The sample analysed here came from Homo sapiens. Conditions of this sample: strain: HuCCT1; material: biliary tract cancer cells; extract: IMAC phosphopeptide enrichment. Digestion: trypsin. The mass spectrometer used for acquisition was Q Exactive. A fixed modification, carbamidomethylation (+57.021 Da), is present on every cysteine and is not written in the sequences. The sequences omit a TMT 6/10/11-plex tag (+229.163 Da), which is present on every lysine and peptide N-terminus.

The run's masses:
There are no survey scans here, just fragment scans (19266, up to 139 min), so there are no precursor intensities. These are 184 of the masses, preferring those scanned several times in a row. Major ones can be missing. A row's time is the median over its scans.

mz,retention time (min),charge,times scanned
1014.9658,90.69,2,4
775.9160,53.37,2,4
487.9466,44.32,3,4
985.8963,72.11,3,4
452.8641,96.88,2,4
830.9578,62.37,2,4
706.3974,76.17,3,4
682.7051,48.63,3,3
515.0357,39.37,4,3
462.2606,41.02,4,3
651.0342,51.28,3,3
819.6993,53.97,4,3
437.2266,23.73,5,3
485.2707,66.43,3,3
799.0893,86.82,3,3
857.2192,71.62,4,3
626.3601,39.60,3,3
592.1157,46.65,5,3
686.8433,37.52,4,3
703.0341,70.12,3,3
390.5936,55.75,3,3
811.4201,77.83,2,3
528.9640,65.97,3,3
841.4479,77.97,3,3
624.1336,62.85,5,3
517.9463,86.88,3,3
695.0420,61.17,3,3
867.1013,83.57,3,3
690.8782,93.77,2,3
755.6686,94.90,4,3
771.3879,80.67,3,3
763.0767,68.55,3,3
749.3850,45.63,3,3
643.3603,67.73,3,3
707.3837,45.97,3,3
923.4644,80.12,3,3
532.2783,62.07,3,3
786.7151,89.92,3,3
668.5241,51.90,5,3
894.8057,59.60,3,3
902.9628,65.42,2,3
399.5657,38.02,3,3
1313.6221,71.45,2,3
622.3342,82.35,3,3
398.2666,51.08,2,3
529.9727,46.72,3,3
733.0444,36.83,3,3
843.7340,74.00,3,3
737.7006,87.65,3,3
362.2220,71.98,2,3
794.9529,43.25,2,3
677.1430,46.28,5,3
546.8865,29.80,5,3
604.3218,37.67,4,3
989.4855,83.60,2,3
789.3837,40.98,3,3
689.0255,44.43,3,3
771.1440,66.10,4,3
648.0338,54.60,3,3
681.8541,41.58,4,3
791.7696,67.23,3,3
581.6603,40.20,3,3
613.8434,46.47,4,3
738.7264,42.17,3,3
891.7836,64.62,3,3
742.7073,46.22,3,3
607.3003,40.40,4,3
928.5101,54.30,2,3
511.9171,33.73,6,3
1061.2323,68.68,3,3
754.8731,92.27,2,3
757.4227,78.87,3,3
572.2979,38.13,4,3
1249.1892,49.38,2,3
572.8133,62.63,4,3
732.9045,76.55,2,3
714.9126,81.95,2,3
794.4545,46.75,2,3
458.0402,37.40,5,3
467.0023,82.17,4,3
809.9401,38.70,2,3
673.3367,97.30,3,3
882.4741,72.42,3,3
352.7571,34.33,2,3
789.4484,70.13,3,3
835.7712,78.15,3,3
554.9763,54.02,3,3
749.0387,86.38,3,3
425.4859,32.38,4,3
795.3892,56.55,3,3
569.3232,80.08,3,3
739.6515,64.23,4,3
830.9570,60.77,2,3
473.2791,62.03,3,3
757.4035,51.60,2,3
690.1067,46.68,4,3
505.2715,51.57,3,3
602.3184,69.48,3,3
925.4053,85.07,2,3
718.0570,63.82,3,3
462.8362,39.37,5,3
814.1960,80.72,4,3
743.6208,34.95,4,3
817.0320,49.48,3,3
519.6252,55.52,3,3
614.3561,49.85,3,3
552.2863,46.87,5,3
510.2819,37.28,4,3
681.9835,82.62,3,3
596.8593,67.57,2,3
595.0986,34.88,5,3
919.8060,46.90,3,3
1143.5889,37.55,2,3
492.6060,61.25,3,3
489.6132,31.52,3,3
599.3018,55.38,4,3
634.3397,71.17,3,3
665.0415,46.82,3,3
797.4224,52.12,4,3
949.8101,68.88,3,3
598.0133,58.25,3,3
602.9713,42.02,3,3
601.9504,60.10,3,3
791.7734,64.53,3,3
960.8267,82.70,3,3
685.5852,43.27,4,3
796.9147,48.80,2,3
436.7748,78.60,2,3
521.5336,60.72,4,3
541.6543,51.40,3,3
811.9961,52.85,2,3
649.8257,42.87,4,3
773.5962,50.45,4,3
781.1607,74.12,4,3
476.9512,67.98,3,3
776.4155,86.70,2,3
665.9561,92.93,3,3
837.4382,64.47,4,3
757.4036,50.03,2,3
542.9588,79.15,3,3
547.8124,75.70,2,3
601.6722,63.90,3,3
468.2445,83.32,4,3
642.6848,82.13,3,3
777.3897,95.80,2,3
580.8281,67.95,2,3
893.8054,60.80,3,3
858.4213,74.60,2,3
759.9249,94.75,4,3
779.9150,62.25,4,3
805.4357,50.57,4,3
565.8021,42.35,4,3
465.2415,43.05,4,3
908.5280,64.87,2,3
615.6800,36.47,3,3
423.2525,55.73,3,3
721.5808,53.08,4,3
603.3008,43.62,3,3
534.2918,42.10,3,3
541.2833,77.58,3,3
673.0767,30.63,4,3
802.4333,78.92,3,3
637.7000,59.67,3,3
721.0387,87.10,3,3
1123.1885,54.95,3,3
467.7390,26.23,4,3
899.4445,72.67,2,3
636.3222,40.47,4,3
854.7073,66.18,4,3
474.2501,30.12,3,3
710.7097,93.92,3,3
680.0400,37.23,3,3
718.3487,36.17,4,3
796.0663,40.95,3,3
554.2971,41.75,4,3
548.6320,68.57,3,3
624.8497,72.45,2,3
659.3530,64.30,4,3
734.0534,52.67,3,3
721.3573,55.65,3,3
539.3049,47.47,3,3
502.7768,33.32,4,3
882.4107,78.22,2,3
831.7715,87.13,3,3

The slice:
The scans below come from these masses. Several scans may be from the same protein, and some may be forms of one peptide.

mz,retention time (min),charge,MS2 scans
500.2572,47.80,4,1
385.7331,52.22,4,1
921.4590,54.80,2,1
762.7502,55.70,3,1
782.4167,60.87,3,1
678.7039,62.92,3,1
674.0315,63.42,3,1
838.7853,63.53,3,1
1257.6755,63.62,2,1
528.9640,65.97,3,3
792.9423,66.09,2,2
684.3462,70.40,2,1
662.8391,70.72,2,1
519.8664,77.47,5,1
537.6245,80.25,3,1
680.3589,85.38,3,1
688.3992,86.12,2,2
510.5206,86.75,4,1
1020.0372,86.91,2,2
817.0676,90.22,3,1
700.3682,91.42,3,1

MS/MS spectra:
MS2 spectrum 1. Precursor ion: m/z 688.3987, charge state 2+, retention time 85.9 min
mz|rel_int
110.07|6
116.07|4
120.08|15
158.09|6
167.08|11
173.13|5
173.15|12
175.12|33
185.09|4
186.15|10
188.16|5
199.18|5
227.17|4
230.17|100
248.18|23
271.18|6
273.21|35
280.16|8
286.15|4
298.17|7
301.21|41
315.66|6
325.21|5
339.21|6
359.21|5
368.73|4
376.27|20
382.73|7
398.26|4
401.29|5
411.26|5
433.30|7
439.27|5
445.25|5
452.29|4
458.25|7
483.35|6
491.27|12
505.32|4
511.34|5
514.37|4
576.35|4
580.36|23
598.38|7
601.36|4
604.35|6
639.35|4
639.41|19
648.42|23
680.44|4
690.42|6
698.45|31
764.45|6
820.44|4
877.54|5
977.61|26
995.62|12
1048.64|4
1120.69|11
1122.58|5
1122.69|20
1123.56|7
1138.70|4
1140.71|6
Proposed sequence: APLS[Phospho]PSLLIR (95%)
Annotated peaks:
- whole tag, 230.17
- b1, 301.21
- a1, 273.21
- y1, 175.12
- y6, 698.45
- y9-H3PO4, 977.61
- b4-H3PO4, 580.36
- precursor-H3PO4^2+, 639.41
- int PSL-H2O, 280.16
- int PSL, 298.17
- a3, 483.35
- y2-NH3, 271.18
- b6-H3PO4, 764.45
- y1-NH3, 158.09
- int PSLL, 411.26
- y3, 401.29
- b7-H3PO4, 877.54
- b3, 511.34
- y4, 514.37
- b2, 398.26
- y6-H2O, 680.44

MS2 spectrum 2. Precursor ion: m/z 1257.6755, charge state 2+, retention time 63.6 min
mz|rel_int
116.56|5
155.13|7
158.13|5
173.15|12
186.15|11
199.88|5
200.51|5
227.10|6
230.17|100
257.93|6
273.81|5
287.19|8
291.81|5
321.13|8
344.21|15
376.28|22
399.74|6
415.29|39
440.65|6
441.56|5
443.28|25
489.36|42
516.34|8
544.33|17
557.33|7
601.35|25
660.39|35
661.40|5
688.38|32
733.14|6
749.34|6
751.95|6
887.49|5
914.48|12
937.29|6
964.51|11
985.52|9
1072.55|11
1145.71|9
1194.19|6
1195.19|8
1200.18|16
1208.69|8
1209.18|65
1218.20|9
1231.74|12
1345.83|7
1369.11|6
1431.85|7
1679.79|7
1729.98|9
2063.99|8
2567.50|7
Proposed sequence: GGVTGSPEASISGS[Phospho]KGDLK (55%); else GGVTGSPEASIS[Phospho]GSKGDLK (45%)
Same sequence; the site is what is uncertain.
Annotated peaks (best match):
- whole tag, 230.17
- y2, 489.36
- a3, 415.29
- a6, 660.39
- b6, 688.38
- b5, 601.35
- b3, 443.28
- y1, 376.28
- b4, 544.33
- b2, 344.21
- b8, 914.48
- y8-H3PO4, 1231.74
- b17-H3PO4^2+, 964.51
- b10, 1072.55
- b9, 985.52
- b1, 287.19
- a4, 516.34
- precursor-H3PO4^2+, 1208.69
- y10-H3PO4, 1431.85
- y11-H3PO4^2+, 751.95
- int PE, 227.10

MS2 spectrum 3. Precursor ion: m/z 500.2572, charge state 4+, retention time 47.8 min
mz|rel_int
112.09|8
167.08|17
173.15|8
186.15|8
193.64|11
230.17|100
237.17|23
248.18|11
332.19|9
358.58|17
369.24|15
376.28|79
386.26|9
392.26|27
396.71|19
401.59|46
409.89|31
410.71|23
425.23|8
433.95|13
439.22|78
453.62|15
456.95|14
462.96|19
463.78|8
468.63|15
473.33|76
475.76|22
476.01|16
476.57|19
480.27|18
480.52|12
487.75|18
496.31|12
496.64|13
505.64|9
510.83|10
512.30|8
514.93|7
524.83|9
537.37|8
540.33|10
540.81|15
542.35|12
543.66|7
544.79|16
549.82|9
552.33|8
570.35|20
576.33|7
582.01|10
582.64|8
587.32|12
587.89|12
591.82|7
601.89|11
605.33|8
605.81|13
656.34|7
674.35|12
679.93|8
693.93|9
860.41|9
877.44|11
Proposed sequence: RMSSEGPPRMS[Phospho]PK (99%)
Annotated peaks:
- whole tag, 230.17
- y1, 376.28
- b6^2+, 439.22
- y2, 473.33
- b9^3+, 409.89
- b5^2+, 410.71
- y2^2+, 237.17
- precursor-H3PO4^4+, 475.76
- b7^2+, 487.75
- precursor-H3PO4^4+ isotope, 476.01
- y8-H3PO4^2+, 540.81
- b9-NH3^2+, 605.81
- b3-NH3, 587.32
- b4-NH3, 674.35
- y3-H3PO4, 542.35
- b1^2+, 193.64
- b6, 877.44
- b6-NH3, 860.41
- imm R-NH3, 112.09
- y7-H3PO4^2+, 512.30
- y6-H3PO4^2+, 463.78

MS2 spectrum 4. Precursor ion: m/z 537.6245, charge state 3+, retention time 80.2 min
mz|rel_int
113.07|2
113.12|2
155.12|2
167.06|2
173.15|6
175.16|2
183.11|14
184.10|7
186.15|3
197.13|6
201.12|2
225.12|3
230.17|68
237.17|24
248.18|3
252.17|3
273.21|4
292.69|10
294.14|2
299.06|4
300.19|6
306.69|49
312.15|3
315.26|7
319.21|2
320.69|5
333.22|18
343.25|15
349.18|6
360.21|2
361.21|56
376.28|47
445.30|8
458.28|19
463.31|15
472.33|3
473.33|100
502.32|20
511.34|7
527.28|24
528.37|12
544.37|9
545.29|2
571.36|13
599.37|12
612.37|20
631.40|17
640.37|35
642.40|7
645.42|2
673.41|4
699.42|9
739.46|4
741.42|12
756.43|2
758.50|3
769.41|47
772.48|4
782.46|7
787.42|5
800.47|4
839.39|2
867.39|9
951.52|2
Proposed sequence: MPS[Phospho]LEISAPK (99%)
Annotated peaks:
- y2, 473.33
- whole tag, 230.17
- b1, 361.21
- y1, 376.28
- b5-H3PO4, 769.41
- b4-H3PO4, 640.37
- b3-H3PO4, 527.28
- y2^2+, 237.17
- a1, 333.22
- y4, 631.40
- int IS-H2O, 183.11
- y3, 544.37
- b5, 867.39
- a5, 839.39
- int IS, 201.12

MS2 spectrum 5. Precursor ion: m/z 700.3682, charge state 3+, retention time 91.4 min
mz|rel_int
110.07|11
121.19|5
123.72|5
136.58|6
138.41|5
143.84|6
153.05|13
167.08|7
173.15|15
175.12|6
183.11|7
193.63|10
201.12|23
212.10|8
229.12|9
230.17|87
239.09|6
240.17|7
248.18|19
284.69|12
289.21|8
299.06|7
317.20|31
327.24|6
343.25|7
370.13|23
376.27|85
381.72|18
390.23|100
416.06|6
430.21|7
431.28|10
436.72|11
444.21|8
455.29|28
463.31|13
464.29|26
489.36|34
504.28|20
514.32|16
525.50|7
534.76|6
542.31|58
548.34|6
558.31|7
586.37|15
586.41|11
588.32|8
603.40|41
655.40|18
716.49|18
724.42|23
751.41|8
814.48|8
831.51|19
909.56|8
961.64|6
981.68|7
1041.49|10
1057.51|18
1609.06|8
Proposed sequence: SPQIS[Phospho]MSDIDLNLK (75%); else SPQISMS[Phospho]DIDLNLK (20%)
Same sequence; the site is what is uncertain.
Annotated peaks (best match):
- whole tag, 230.17
- y1, 376.27
- b3, 542.31
- y3, 603.40
- y2, 489.36
- b1, 317.20
- b5-H3PO4, 724.42
- int DI-CO, 201.12
- y5, 831.51
- y4, 716.49
- b8-H3PO4, 1057.51
- b4, 655.40
- a3, 514.32
- y3-NH3, 586.37
- int DI, 229.12
- a1, 289.21
- y5-NH3, 814.48

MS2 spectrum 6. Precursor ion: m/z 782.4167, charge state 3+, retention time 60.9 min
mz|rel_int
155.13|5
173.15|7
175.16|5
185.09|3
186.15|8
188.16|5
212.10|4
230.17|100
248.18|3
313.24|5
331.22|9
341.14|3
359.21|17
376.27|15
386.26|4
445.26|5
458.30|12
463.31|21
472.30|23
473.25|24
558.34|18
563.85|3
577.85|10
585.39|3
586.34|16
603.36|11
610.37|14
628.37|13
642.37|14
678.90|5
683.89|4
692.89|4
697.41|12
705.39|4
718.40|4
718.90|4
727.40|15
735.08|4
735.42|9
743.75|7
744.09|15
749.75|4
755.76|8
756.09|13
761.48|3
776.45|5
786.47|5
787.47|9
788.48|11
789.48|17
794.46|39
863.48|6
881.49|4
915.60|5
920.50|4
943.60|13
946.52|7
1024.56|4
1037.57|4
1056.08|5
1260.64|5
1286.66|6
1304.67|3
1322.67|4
Proposed sequence: ENIKPNETS[Phospho]PSFSK (70%); else ENIKPNET[Phospho]SPSFSK (30%)
Same sequence; the site is what is uncertain.
Annotated peaks (best match):
- whole tag, 230.17
- y5, 794.46
- b2, 473.25
- b4^2+, 472.30
- y2, 463.31
- a3, 558.34
- b1, 359.21
- b3, 586.34
- y1, 376.27
- b9-H3PO4^2+, 727.40
- y3, 610.37
- b7^2+, 642.37
- b4, 943.60
- y4, 697.41
- b6^2+, 577.85
- a1, 331.22
- y6-H3PO4, 863.48
- y5-H2O, 776.45
- a4, 915.60
- a2, 445.26
- precursor-H3PO4^3+, 749.75
- int PN, 212.10
- b8^2+, 692.89
- b8-H2O^2+, 683.89
- int PS, 185.09
- int NIK, 585.39
- y10-H3PO4, 1304.67
- int PNE, 341.14

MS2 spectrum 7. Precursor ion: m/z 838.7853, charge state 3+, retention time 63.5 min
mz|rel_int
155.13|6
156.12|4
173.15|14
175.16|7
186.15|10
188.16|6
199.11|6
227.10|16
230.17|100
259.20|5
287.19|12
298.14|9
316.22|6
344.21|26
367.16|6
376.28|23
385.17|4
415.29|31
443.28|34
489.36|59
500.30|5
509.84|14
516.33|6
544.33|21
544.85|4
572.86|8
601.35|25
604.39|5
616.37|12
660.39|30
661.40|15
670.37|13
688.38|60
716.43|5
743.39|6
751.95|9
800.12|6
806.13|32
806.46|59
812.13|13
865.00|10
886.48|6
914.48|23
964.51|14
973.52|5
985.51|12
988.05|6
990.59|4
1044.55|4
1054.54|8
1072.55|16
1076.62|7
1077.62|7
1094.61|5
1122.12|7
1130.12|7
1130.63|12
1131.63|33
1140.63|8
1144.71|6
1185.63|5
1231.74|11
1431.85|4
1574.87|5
Proposed sequence: GGVTGSPEASISGS[Phospho]KGDLK (95%)
Annotated peaks:
- whole tag, 230.17
- b6, 688.38
- precursor-H3PO4^3+ isotope, 806.46
- y2, 489.36
- b3, 443.28
- precursor-H3PO4^3+, 806.13
- a3, 415.29
- a6, 660.39
- b2, 344.21
- b5, 601.35
- y1, 376.28
- b8, 914.48
- b4, 544.33
- b10, 1072.55
- int PE, 227.10
- y4, 661.40
- y5^2+, 509.84
- b17-H3PO4^2+, 964.51
- b6-H2O, 670.37
- b9, 985.51
- y8-H3PO4^2+, 616.37
- b1, 287.19
- y8-H3PO4, 1231.74
- y13-H3PO4^2+, 865.00
- y11-H3PO4^2+, 751.95
- int PEA, 298.14
- y7-H3PO4^2+, 572.86
- b10-H2O, 1054.54
- a8, 886.48
- y7-H3PO4, 1144.71
- y18^3+, 743.39
- a2, 316.22
- a4, 516.33
- int PE-CO, 199.11
- b11, 1185.63
- y3, 604.39
- y10-H3PO4^2+, 716.43
- a1, 259.20
- int SPEA, 385.17
- y10-H3PO4, 1431.85
- a10, 1044.55

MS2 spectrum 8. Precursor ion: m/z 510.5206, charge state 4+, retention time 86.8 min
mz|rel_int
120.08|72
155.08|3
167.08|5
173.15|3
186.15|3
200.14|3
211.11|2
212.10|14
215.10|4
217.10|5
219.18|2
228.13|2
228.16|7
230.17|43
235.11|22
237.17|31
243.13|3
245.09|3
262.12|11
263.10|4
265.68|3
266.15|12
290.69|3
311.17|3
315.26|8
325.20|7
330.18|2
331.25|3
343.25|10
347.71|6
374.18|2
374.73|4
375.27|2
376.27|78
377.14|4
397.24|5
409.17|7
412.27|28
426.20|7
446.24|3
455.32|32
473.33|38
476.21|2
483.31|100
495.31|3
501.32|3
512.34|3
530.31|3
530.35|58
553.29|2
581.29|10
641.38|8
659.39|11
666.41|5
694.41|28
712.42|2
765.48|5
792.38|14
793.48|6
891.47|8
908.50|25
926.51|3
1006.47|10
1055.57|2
Proposed sequence: IS[Phospho]APNVDFNLEGPK (99%)
Annotated peaks:
- b3-H3PO4, 483.31
- y1, 376.27
- imm F, 120.08
- y3, 530.35
- whole tag, 230.17
- y2, 473.33
- y2-H2O, 455.32
- y2^2+, 237.17
- b2-H3PO4, 412.27
- b5-H3PO4, 694.41
- b7-H3PO4, 908.50
- int DF-CO, 235.11
- int PN, 212.10
- b5, 792.38
- int FN, 262.12
- y4, 659.39
- b7, 1006.47
- b1, 343.25
- b3, 581.29
- a1, 315.26
- y4-H2O, 641.38
- int PNVD, 426.20
- b6-H3PO4, 793.48
- int DFN, 377.14
- int VD, 215.10
- int DF, 263.10
- int NL-CO, 200.14
- y3^2+, 265.68
- int GP, 155.08
- y3-H2O, 512.34
- int PNV, 311.17
- int LE, 243.13
- int NL, 228.13
- a3, 553.29
- b8-H3PO4, 1055.57
- int NVDF, 476.21

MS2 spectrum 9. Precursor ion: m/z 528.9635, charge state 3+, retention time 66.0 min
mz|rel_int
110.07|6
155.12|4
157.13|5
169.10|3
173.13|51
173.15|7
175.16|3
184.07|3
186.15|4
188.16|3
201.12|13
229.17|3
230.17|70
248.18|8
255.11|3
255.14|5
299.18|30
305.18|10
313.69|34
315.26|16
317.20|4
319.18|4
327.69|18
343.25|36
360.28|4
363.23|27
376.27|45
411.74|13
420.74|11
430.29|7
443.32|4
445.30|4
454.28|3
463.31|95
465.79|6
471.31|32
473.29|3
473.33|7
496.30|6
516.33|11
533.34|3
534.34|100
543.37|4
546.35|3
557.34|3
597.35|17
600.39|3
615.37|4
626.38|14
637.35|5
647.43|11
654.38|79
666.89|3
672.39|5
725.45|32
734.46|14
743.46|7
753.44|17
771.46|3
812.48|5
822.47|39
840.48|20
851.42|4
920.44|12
Proposed sequence: LQGS[Phospho]GVSLASK (99%)
Annotated peaks:
- y3, 534.34
- y2, 463.31
- b5-H3PO4, 654.38
- whole tag, 230.17
- int SL-CO, 173.13
- y1, 376.27
- b1, 343.25
- b2, 471.31
- b7-H3PO4, 840.48
- b6-H3PO4, 753.44
- b4-H3PO4, 597.35
- a1, 315.26
- y5, 734.46
- int SL, 201.12
- b7-H2O, 920.44
- y3-H2O, 516.33
- y4, 647.43
- precursor-H3PO4^3+, 496.30
- a2, 443.32
- y2-H2O, 445.30
- b6, 851.42
- b2-NH3, 454.28

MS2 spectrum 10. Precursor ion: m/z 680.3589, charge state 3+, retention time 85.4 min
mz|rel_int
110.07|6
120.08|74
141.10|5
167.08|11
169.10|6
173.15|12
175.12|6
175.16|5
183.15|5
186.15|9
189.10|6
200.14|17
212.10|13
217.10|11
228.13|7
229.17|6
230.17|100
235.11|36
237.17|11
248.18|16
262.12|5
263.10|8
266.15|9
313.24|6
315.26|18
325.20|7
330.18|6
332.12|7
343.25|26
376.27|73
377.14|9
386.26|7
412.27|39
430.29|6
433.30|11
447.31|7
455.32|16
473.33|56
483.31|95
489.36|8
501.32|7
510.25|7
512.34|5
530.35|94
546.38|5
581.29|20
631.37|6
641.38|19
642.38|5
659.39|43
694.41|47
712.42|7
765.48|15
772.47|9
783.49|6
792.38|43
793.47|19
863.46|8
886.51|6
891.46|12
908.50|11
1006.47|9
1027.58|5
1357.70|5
The same neutral mass as scan 8, in a different charge state. The peaks in common include that scan's b3, b5, b7, y1, y2, y2^2+, y3 and y4.
Proposed sequence: IS[Phospho]APNVDFNLEGPK (99%)
Annotated peaks:
- whole tag, 230.17
- b3-H3PO4, 483.31
- y3, 530.35
- imm F, 120.08
- y1, 376.27
- y2, 473.33
- b5-H3PO4, 694.41
- b5, 792.38
- y4, 659.39
- b2-H3PO4, 412.27
- int DF-CO, 235.11
- b1, 343.25
- b3, 581.29
- y4-H2O, 641.38
- b6-H3PO4, 793.47
- a1, 315.26
- int NL-CO, 200.14
- y2-H2O, 455.32
- int PN, 212.10
- b6, 891.46
- b7-H3PO4, 908.50
- y2^2+, 237.17
- b7, 1006.47
- int DFN, 377.14
- y5, 772.47
- a6, 863.46
- int DF, 263.10
- int NL, 228.13
- b2, 510.25
- int AP, 169.10
- y6, 886.51
- int FN, 262.12
- y3-H2O, 512.34
- int AP-CO, 141.10

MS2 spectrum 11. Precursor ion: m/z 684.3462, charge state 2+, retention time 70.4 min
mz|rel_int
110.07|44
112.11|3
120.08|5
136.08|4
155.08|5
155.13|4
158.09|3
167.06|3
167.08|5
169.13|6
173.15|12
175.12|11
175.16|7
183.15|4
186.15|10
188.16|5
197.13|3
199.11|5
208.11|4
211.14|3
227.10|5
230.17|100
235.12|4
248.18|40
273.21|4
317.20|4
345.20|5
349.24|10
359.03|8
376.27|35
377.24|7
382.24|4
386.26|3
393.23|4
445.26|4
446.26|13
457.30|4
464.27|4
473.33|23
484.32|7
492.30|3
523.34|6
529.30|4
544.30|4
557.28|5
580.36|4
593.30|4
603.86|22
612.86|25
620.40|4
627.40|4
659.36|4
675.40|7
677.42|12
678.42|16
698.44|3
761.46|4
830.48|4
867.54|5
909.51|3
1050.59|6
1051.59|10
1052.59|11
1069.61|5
Proposed sequence: FS[Phospho]M[Oxidation]PGFK (99%)
Annotated peaks:
- whole tag, 230.17
- y1, 376.27
- b2-H3PO4, 446.26
- y4, 677.42
- a1, 349.24
- b1, 377.24
- y2, 523.34
- imm F, 120.08
- y3, 580.36
- b3-H3PO4, 593.30

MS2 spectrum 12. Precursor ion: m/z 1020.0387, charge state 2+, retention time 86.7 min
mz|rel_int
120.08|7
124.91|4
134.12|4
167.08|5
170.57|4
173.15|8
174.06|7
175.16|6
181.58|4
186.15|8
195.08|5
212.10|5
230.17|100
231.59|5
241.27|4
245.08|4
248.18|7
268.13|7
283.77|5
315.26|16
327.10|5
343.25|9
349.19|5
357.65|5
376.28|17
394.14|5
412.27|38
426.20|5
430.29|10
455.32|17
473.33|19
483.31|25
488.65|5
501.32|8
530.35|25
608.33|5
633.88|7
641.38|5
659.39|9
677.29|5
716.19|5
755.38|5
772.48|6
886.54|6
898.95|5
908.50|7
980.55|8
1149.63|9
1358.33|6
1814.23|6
The same neutral mass as scan 10, at another charge. Shared peaks include that scan's b1, y1, y2, y3, y4 and y5.
Proposed sequence: IS[Phospho]APNVDFNLEGPK (99%)
Annotated peaks:
- whole tag, 230.17
- b2-H3PO4, 412.27
- y3, 530.35
- b3-H3PO4, 483.31
- y2, 473.33
- y1, 376.28
- y2-H2O, 455.32
- a1, 315.26
- y4, 659.39
- b1, 343.25
- b7-H3PO4, 908.50
- imm F, 120.08
- y5, 772.48
- int PNVD, 426.20
- y4-H2O, 641.38

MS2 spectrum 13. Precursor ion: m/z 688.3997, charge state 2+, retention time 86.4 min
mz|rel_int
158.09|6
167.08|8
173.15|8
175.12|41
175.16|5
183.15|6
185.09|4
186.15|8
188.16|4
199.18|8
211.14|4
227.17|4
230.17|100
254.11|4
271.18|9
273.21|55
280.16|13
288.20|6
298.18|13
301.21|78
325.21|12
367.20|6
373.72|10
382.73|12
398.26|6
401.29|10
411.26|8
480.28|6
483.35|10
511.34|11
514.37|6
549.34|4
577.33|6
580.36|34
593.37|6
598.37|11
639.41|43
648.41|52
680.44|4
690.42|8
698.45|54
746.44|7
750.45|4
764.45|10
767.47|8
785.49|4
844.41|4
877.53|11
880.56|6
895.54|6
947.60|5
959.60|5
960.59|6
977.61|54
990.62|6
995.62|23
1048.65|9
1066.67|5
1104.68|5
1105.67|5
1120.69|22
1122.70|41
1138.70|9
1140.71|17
Same precursor as scan 1. The peaks in common include that scan's b1, b2, b3, y1, y3, y4 and y6.
Proposed sequence: APLS[Phospho]PSLLIR (98%)
Annotated peaks:
- whole tag, 230.17
- b1, 301.21
- a1, 273.21
- y9-H3PO4, 977.61
- y6, 698.45
- precursor-H3PO4^2+, 639.41
- y1, 175.12
- b4-H3PO4, 580.36
- int PSL-H2O, 280.16
- int PSL, 298.18
- b3, 511.34
- b7-H3PO4, 877.53
- a3, 483.35
- y3, 401.29
- b6-H3PO4, 764.45
- y2-NH3, 271.18
- int PS-H2O, 167.08
- int PSLL, 411.26
- y7-H3PO4, 767.47
- int LL-CO, 199.18
- y4, 514.37
- y1-NH3, 158.09
- b2, 398.26
- y8-H3PO4, 880.56
- y2, 288.20
- b8-H3PO4, 990.62
- int PL-CO, 183.15
- int PL, 211.14
- b6-H2O, 844.41
- y6-H2O, 680.44
- int PS, 185.09
- int LL, 227.17

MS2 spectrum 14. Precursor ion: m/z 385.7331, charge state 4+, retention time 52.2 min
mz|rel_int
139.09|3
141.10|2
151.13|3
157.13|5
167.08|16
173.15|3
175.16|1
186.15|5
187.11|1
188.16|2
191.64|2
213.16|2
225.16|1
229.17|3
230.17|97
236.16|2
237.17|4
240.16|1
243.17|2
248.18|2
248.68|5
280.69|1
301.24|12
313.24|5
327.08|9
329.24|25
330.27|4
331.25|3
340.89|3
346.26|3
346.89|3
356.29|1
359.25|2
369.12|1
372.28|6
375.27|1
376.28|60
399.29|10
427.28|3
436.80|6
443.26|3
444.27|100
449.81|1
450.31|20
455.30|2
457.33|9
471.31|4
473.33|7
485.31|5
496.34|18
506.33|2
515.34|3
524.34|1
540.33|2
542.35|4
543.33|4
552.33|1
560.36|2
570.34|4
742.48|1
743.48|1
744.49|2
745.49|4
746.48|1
Proposed sequence: VDVKS[Phospho]PK (99%)
Annotated peaks:
- b2, 444.27
- whole tag, 230.17
- y1, 376.28
- b1, 329.24
- y4-H3PO4^2+, 450.31
- a1, 301.24
- int VK, 457.33
- y2, 473.33
- b5-H3PO4^2+, 485.31
- b3, 543.33
- y2^2+, 237.17
- y3-H3PO4, 542.35
- a3, 515.34
- y1-NH3, 359.25

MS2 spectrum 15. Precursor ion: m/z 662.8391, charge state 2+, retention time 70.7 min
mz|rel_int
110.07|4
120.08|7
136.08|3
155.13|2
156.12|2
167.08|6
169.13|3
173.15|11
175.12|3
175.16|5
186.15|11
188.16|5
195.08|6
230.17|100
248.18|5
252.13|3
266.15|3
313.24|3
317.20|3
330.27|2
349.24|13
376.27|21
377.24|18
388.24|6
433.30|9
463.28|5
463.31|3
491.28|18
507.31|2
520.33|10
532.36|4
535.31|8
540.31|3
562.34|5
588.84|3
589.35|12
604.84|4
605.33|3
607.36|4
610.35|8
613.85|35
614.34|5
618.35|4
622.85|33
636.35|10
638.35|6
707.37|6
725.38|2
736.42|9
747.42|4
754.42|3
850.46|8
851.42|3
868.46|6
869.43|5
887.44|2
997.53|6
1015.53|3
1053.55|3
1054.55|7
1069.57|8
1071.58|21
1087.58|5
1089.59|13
Proposed sequence: FNFS[Phospho]GSK (99%)
Annotated peaks:
- whole tag, 230.17
- precursor-H3PO4^2+, 613.85
- y1, 376.27
- b2, 491.28
- b1, 377.24
- a1, 349.24
- y4-H3PO4, 589.35
- y3, 520.33
- y5-H3PO4, 736.42
- a3, 610.35
- y6-H3PO4, 850.46
- imm F, 120.08
- b3, 638.35
- b4-H3PO4, 707.37
- y2, 463.31
- b6-H3PO4, 851.42

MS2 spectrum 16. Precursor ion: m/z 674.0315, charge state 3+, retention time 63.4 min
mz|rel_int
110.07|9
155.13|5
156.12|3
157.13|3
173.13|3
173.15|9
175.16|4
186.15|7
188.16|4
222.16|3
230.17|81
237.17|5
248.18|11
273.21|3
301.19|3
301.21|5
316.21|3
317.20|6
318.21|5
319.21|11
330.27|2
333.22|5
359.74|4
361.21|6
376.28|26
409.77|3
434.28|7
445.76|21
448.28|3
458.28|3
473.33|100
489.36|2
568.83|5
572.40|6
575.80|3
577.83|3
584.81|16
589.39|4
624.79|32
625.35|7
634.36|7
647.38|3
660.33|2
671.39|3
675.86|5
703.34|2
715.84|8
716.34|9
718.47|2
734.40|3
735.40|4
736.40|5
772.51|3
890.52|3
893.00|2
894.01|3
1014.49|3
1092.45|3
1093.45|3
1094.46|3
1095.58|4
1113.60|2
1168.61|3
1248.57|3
Proposed sequence: MKGDY[Phospho]DVTVPK (55%); else MKGDYDVT[Phospho]VPK (40%)
Same sequence; the site is what is uncertain.
Annotated peaks (best match):
- y2, 473.33
- whole tag, 230.17
- b6^2+, 624.79
- y1, 376.28
- b4^2+, 445.76
- b8-NH3^2+, 716.34
- b8-H2O^2+, 715.84
- y3, 572.40
- b1, 361.21
- a1, 333.22
- y2^2+, 237.17
- b2^2+, 359.74
- b4, 890.52
- b6, 1248.57
- y5, 772.51
- b2, 718.47

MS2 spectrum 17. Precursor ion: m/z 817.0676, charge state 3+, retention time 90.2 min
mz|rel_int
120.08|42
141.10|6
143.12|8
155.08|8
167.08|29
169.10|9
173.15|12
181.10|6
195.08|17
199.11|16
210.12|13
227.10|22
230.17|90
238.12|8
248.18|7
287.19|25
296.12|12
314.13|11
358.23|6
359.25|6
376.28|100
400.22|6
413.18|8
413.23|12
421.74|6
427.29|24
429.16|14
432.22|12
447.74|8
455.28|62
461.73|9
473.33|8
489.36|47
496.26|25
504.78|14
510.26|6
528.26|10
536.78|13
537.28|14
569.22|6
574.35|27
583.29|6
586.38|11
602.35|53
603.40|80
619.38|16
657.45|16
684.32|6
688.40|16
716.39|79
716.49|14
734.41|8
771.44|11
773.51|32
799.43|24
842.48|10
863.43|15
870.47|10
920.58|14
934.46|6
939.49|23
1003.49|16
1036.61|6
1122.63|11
Proposed sequence: GPAFNM[Oxidation]AS[Phospho]PESDFGINLK (99%)
Annotated peaks:
- y1, 376.28
- whole tag, 230.17
- y3, 603.40
- b5, 716.39
- b3, 455.28
- b4, 602.35
- y2, 489.36
- imm F, 120.08
- y5, 773.51
- a4, 574.35
- b1, 287.19
- b6-CH4SO, 799.43
- a3, 427.29
- int PE, 227.10
- b8-H3PO4, 1003.49
- a5, 688.40
- int PE-CO, 199.11
- b6, 863.43
- y6, 920.58
- int PESD, 429.16
- y4, 716.49
- int PES-H2O, 296.12
- int PES, 314.13
- y3-NH3, 586.38
- y8, 1122.63
- b7-CH4SO, 870.47
- int PA, 169.10
- int PA-CO, 141.10
- b7, 934.46
- y1-NH3, 359.25

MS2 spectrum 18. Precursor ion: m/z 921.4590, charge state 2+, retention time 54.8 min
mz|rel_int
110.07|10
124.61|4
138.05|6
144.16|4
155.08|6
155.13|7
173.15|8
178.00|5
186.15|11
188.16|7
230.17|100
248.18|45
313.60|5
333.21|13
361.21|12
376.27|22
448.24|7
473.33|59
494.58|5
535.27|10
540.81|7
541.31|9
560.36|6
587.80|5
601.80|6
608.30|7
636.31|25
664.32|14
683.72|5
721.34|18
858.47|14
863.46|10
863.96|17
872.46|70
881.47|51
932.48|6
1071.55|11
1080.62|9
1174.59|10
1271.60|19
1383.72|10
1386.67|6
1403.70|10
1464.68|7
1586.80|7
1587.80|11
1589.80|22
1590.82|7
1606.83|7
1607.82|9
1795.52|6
Against scan 3, this peptide measures about 156.10 Da lighter. Shared peaks include that scan's y1 and y2. Shifted by that mass: scan 3's b6 to 721.34 (b5 here).
Proposed sequence: MSSEGPPRMS[Phospho]PK (99%)
Annotated peaks:
- whole tag, 230.17
- precursor-H3PO4^2+, 872.46
- y2, 473.33
- b10-H3PO4^2+, 636.31
- y1, 376.27
- b10-H3PO4, 1271.60
- b5, 721.34
- b4, 664.32
- a1, 333.21
- b1, 361.21
- b8, 1071.55
- y11-H3PO4, 1383.72
- b3, 535.27
- y8-H3PO4, 1080.62
- b2, 448.24
- y11-NH3, 1464.68
- y8-H3PO4^2+, 540.81
- b9^2+, 601.80
- int GP, 155.08

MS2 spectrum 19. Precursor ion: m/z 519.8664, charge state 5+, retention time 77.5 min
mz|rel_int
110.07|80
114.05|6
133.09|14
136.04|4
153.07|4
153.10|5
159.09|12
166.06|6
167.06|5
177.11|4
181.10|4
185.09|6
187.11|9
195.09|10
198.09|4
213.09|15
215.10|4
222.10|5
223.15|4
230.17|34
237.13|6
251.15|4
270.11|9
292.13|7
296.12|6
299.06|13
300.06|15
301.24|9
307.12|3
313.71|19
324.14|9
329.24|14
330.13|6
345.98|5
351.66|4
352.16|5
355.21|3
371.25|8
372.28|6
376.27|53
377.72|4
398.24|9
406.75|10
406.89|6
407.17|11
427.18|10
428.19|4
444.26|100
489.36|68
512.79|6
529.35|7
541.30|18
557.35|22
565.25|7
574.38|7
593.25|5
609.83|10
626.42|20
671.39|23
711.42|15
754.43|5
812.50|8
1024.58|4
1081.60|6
Proposed sequence: VDINT[Phospho]PDVDVHGPDWHLK (99%)
Annotated peaks:
- b2, 444.26
- imm H, 110.07
- y2, 489.36
- y1, 376.27
- whole tag, 230.17
- b4, 671.39
- b3, 557.35
- y3, 626.42
- y3^2+, 313.71
- y7^2+, 541.30
- int PD, 213.09
- b1, 329.24
- imm W, 159.09
- int HGPD, 407.17
- y4^2+, 406.75
- int HG, 195.09
- int PDVD, 427.18
- y8^2+, 609.83
- int DV-CO, 187.11
- y4-NH3^2+, 398.24
- a1, 301.24
- int GPD, 270.11
- int WH, 324.14
- y4, 812.50
- a3, 529.35
- int VH, 237.13
- y8^3+, 406.89
- y7, 1081.60
- int PD-CO, 185.09
- int DVD, 330.13
- y6^2+, 512.79
- int DVH, 352.16
- b5-H3PO4, 754.43
- y6, 1024.58
- int DV, 215.10
- int HL-CO, 223.15
- int HL, 251.15

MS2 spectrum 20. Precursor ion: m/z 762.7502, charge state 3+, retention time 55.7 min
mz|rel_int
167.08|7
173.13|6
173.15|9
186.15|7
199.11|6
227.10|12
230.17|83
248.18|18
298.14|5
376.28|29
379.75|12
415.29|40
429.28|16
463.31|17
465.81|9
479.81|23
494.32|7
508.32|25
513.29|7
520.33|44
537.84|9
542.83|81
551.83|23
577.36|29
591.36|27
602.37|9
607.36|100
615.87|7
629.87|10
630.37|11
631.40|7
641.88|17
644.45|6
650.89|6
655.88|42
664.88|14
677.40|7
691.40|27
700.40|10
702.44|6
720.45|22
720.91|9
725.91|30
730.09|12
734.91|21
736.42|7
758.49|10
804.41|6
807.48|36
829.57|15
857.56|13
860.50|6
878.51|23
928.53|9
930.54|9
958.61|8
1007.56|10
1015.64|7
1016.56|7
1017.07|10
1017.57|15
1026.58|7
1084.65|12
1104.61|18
Proposed sequence: GKGGVTGS[Phospho]PEASISGSK (99%)
Annotated peaks:
- y4, 607.36
- whole tag, 230.17
- b8-H3PO4^2+, 542.83
- y3, 520.33
- b10-H3PO4^2+, 655.88
- int KG, 415.29
- y6, 807.48
- y1, 376.28
- b9-H3PO4^2+, 591.36
- b11-H3PO4^2+, 691.40
- b7^2+, 508.32
- y7, 878.51
- b6^2+, 479.81
- y5, 720.45
- b12-H3PO4^2+, 734.91
- y9, 1104.61
- y2, 463.31
- b5^2+, 429.28
- a5, 829.57
- b5, 857.56
- precursor-H3PO4^3+, 730.09
- b4^2+, 379.75
- int PE, 227.10
- b8-H3PO4, 1084.65
- b4, 758.49
- y8, 1007.56
- b6, 958.61
- b7, 1015.64
- y7-H2O, 860.50
- y5-H2O, 702.44
- int PE-CO, 199.11
- b2, 644.45
- int PEA, 298.14

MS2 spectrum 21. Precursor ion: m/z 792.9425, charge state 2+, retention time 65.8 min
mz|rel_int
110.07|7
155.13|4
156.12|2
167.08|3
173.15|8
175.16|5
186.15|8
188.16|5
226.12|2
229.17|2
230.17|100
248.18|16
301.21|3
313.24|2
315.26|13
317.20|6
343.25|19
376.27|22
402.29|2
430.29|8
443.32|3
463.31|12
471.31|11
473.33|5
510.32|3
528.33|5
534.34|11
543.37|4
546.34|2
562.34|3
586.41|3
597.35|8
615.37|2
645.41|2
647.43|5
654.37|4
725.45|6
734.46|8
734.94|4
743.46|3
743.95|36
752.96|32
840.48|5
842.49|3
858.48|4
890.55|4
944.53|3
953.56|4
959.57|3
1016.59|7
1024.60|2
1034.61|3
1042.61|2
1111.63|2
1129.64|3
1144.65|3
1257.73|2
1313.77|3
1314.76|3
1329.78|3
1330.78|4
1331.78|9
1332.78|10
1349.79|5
Same neutral mass as scan 9, in a different charge state and at about the same time. Recurring here: scan 9's b1, b2, y1, y2, y3, y4 and y5.
Proposed sequence: LQGS[Phospho]GVSLASK (98%)
Annotated peaks:
- whole tag, 230.17
- precursor-H3PO4^2+, 743.95
- y1, 376.27
- b1, 343.25
- a1, 315.26
- y2, 463.31
- y3, 534.34
- b2, 471.31
- y5, 734.46
- b4-H3PO4, 597.35
- y9-H3PO4, 1016.59
- y4, 647.43
- b3, 528.33
- b7-H3PO4, 840.48
- b5-H3PO4, 654.37
- b8-H3PO4, 953.56
- y7, 890.55
- y10-H3PO4, 1144.65
- y8-H3PO4, 959.57
- b3-H2O, 510.32
- a2, 443.32
- b9-H3PO4, 1024.60
- b10-H3PO4, 1111.63

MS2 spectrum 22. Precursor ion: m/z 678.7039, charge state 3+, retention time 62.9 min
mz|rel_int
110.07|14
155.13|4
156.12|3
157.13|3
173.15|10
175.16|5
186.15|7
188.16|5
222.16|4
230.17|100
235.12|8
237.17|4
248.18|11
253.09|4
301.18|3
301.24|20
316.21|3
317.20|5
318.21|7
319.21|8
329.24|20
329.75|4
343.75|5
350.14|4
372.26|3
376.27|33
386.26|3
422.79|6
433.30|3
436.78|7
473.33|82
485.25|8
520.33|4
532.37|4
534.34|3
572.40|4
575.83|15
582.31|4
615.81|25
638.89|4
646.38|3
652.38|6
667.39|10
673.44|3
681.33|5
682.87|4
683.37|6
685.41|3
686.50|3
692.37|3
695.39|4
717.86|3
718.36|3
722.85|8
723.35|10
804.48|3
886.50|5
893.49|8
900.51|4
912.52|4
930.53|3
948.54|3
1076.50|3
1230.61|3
Proposed sequence: VKGEY[Phospho]DMTVPK (99%)
Annotated peaks:
- whole tag, 230.17
- y2, 473.33
- y1, 376.27
- b6^2+, 615.81
- a1, 301.24
- b1, 329.24
- b8-H2O^2+ isotope, 723.35
- b8-H2O^2+, 722.85
- b4^2+, 436.78
- b2^2+, 343.75
- b7^2+, 681.33
- y3, 572.40
- y2^2+, 237.17
- y4, 673.44
- b6, 1230.61
- y5, 804.48
- b3^2+, 372.26
- b2, 686.50

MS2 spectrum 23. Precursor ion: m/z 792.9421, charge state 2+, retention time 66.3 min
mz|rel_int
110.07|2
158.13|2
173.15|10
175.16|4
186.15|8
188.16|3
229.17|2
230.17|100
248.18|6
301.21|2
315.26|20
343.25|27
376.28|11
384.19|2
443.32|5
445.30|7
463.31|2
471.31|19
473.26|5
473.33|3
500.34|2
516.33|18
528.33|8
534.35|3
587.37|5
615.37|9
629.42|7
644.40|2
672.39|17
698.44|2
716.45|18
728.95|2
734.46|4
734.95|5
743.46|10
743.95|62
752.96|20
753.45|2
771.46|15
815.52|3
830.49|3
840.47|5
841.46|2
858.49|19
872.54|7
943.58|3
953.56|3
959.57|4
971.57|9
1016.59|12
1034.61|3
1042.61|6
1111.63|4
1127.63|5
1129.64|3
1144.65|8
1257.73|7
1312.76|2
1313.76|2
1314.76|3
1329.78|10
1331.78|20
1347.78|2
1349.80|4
The same precursor as scan 21. A modification may sit on another residue here, which would move the fragments between the two sites. Shared peaks include scan 21's b1, b2, b3 and y1.
Proposed sequence: LQGSGVSLAS[Phospho]K (99%)
Annotated peaks:
- whole tag, 230.17
- precursor-H3PO4^2+, 743.95
- b1, 343.25
- a1, 315.26
- b7, 858.49
- b2, 471.31
- y5-H3PO4, 716.45
- y3-H3PO4, 516.33
- b5, 672.39
- b6, 771.46
- y9-H3PO4, 1016.59
- y1, 376.28
- a6, 743.46
- b4, 615.37
- b8, 971.57
- y10-H3PO4, 1144.65
- b3, 528.33
- y2-H3PO4, 445.30
- y4-H3PO4, 629.42
- y7-H3PO4, 872.54
- b9, 1042.61
- a2, 443.32
- b7-H2O, 840.47
- a4, 587.37
- y8-H3PO4, 959.57
- b10-H3PO4, 1111.63
- b8-H2O, 953.56
- a8, 943.58
- y6-H3PO4, 815.52
- a7, 830.49
- a5, 644.40
- a3, 500.34
- b6-H2O, 753.45
- b7-NH3, 841.46

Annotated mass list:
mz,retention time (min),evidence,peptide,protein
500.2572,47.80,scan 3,RMSSEGPPRMS[Phospho]PK,ATXN2
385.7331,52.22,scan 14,VDVKS[Phospho]PK,AHNAK
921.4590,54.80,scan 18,MSSEGPPRMS[Phospho]PK,ATXN2
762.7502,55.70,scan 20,GKGGVTGS[Phospho]PEASISGSK,AHNAK
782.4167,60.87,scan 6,ENIKPNETS[Phospho]PSFSK (site uncertain),ATXN2
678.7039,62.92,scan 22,VKGEY[Phospho]DMTVPK,AHNAK
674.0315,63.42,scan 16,MKGDY[Phospho]DVTVPK (site uncertain),AHNAK
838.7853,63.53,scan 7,GGVTGSPEASISGS[Phospho]KGDLK,AHNAK
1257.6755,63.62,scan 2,GGVTGSPEASISGS[Phospho]KGDLK (site uncertain),AHNAK
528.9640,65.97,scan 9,LQGS[Phospho]GVSLASK,AHNAK
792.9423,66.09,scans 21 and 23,LQGSGVSLAS[Phospho]K,AHNAK
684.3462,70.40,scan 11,FS[Phospho]M[Oxidation]PGFK,AHNAK
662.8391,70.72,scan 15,FNFS[Phospho]GSK,AHNAK
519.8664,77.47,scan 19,VDINT[Phospho]PDVDVHGPDWHLK,AHNAK
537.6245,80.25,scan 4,MPS[Phospho]LEISAPK,AHNAK
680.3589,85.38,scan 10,IS[Phospho]APNVDFNLEGPK,AHNAK
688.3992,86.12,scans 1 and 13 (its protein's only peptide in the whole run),APLS[Phospho]PSLLIR,PPP1R15A (rests on one peptide)
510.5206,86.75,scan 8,IS[Phospho]APNVDFNLEGPK,AHNAK
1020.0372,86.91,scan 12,IS[Phospho]APNVDFNLEGPK,AHNAK
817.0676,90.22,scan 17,GPAFNM[Oxidation]AS[Phospho]PESDFGINLK,AHNAK
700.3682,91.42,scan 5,SPQIS[Phospho]MSDIDLNLK (site uncertain),AHNAK

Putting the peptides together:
- Scans 2, 4, 5, 7, 8, 9, 10, 11, 12, 14, 15, 16, 17, 19, 20, 21, 22 and 23: 13 peptides of Neuroblast differentiation-associated protein AHNAK (AHNAK, Q09666). These scans cover residues 885-891, 960-970, 1465-1475, 3357-3363, 4516-4529, 4762-4779, 4906-4915, 5073-5079, 5447-5460, 5545-5562, 5724-5744 and 5848-5858 of its 5890 residues.
- Scans 3, 6 and 18: 3 peptides of Ataxin-2 (ATXN2, Q99700). These scans cover residues 614-626 and 764-777 of its 1313 residues.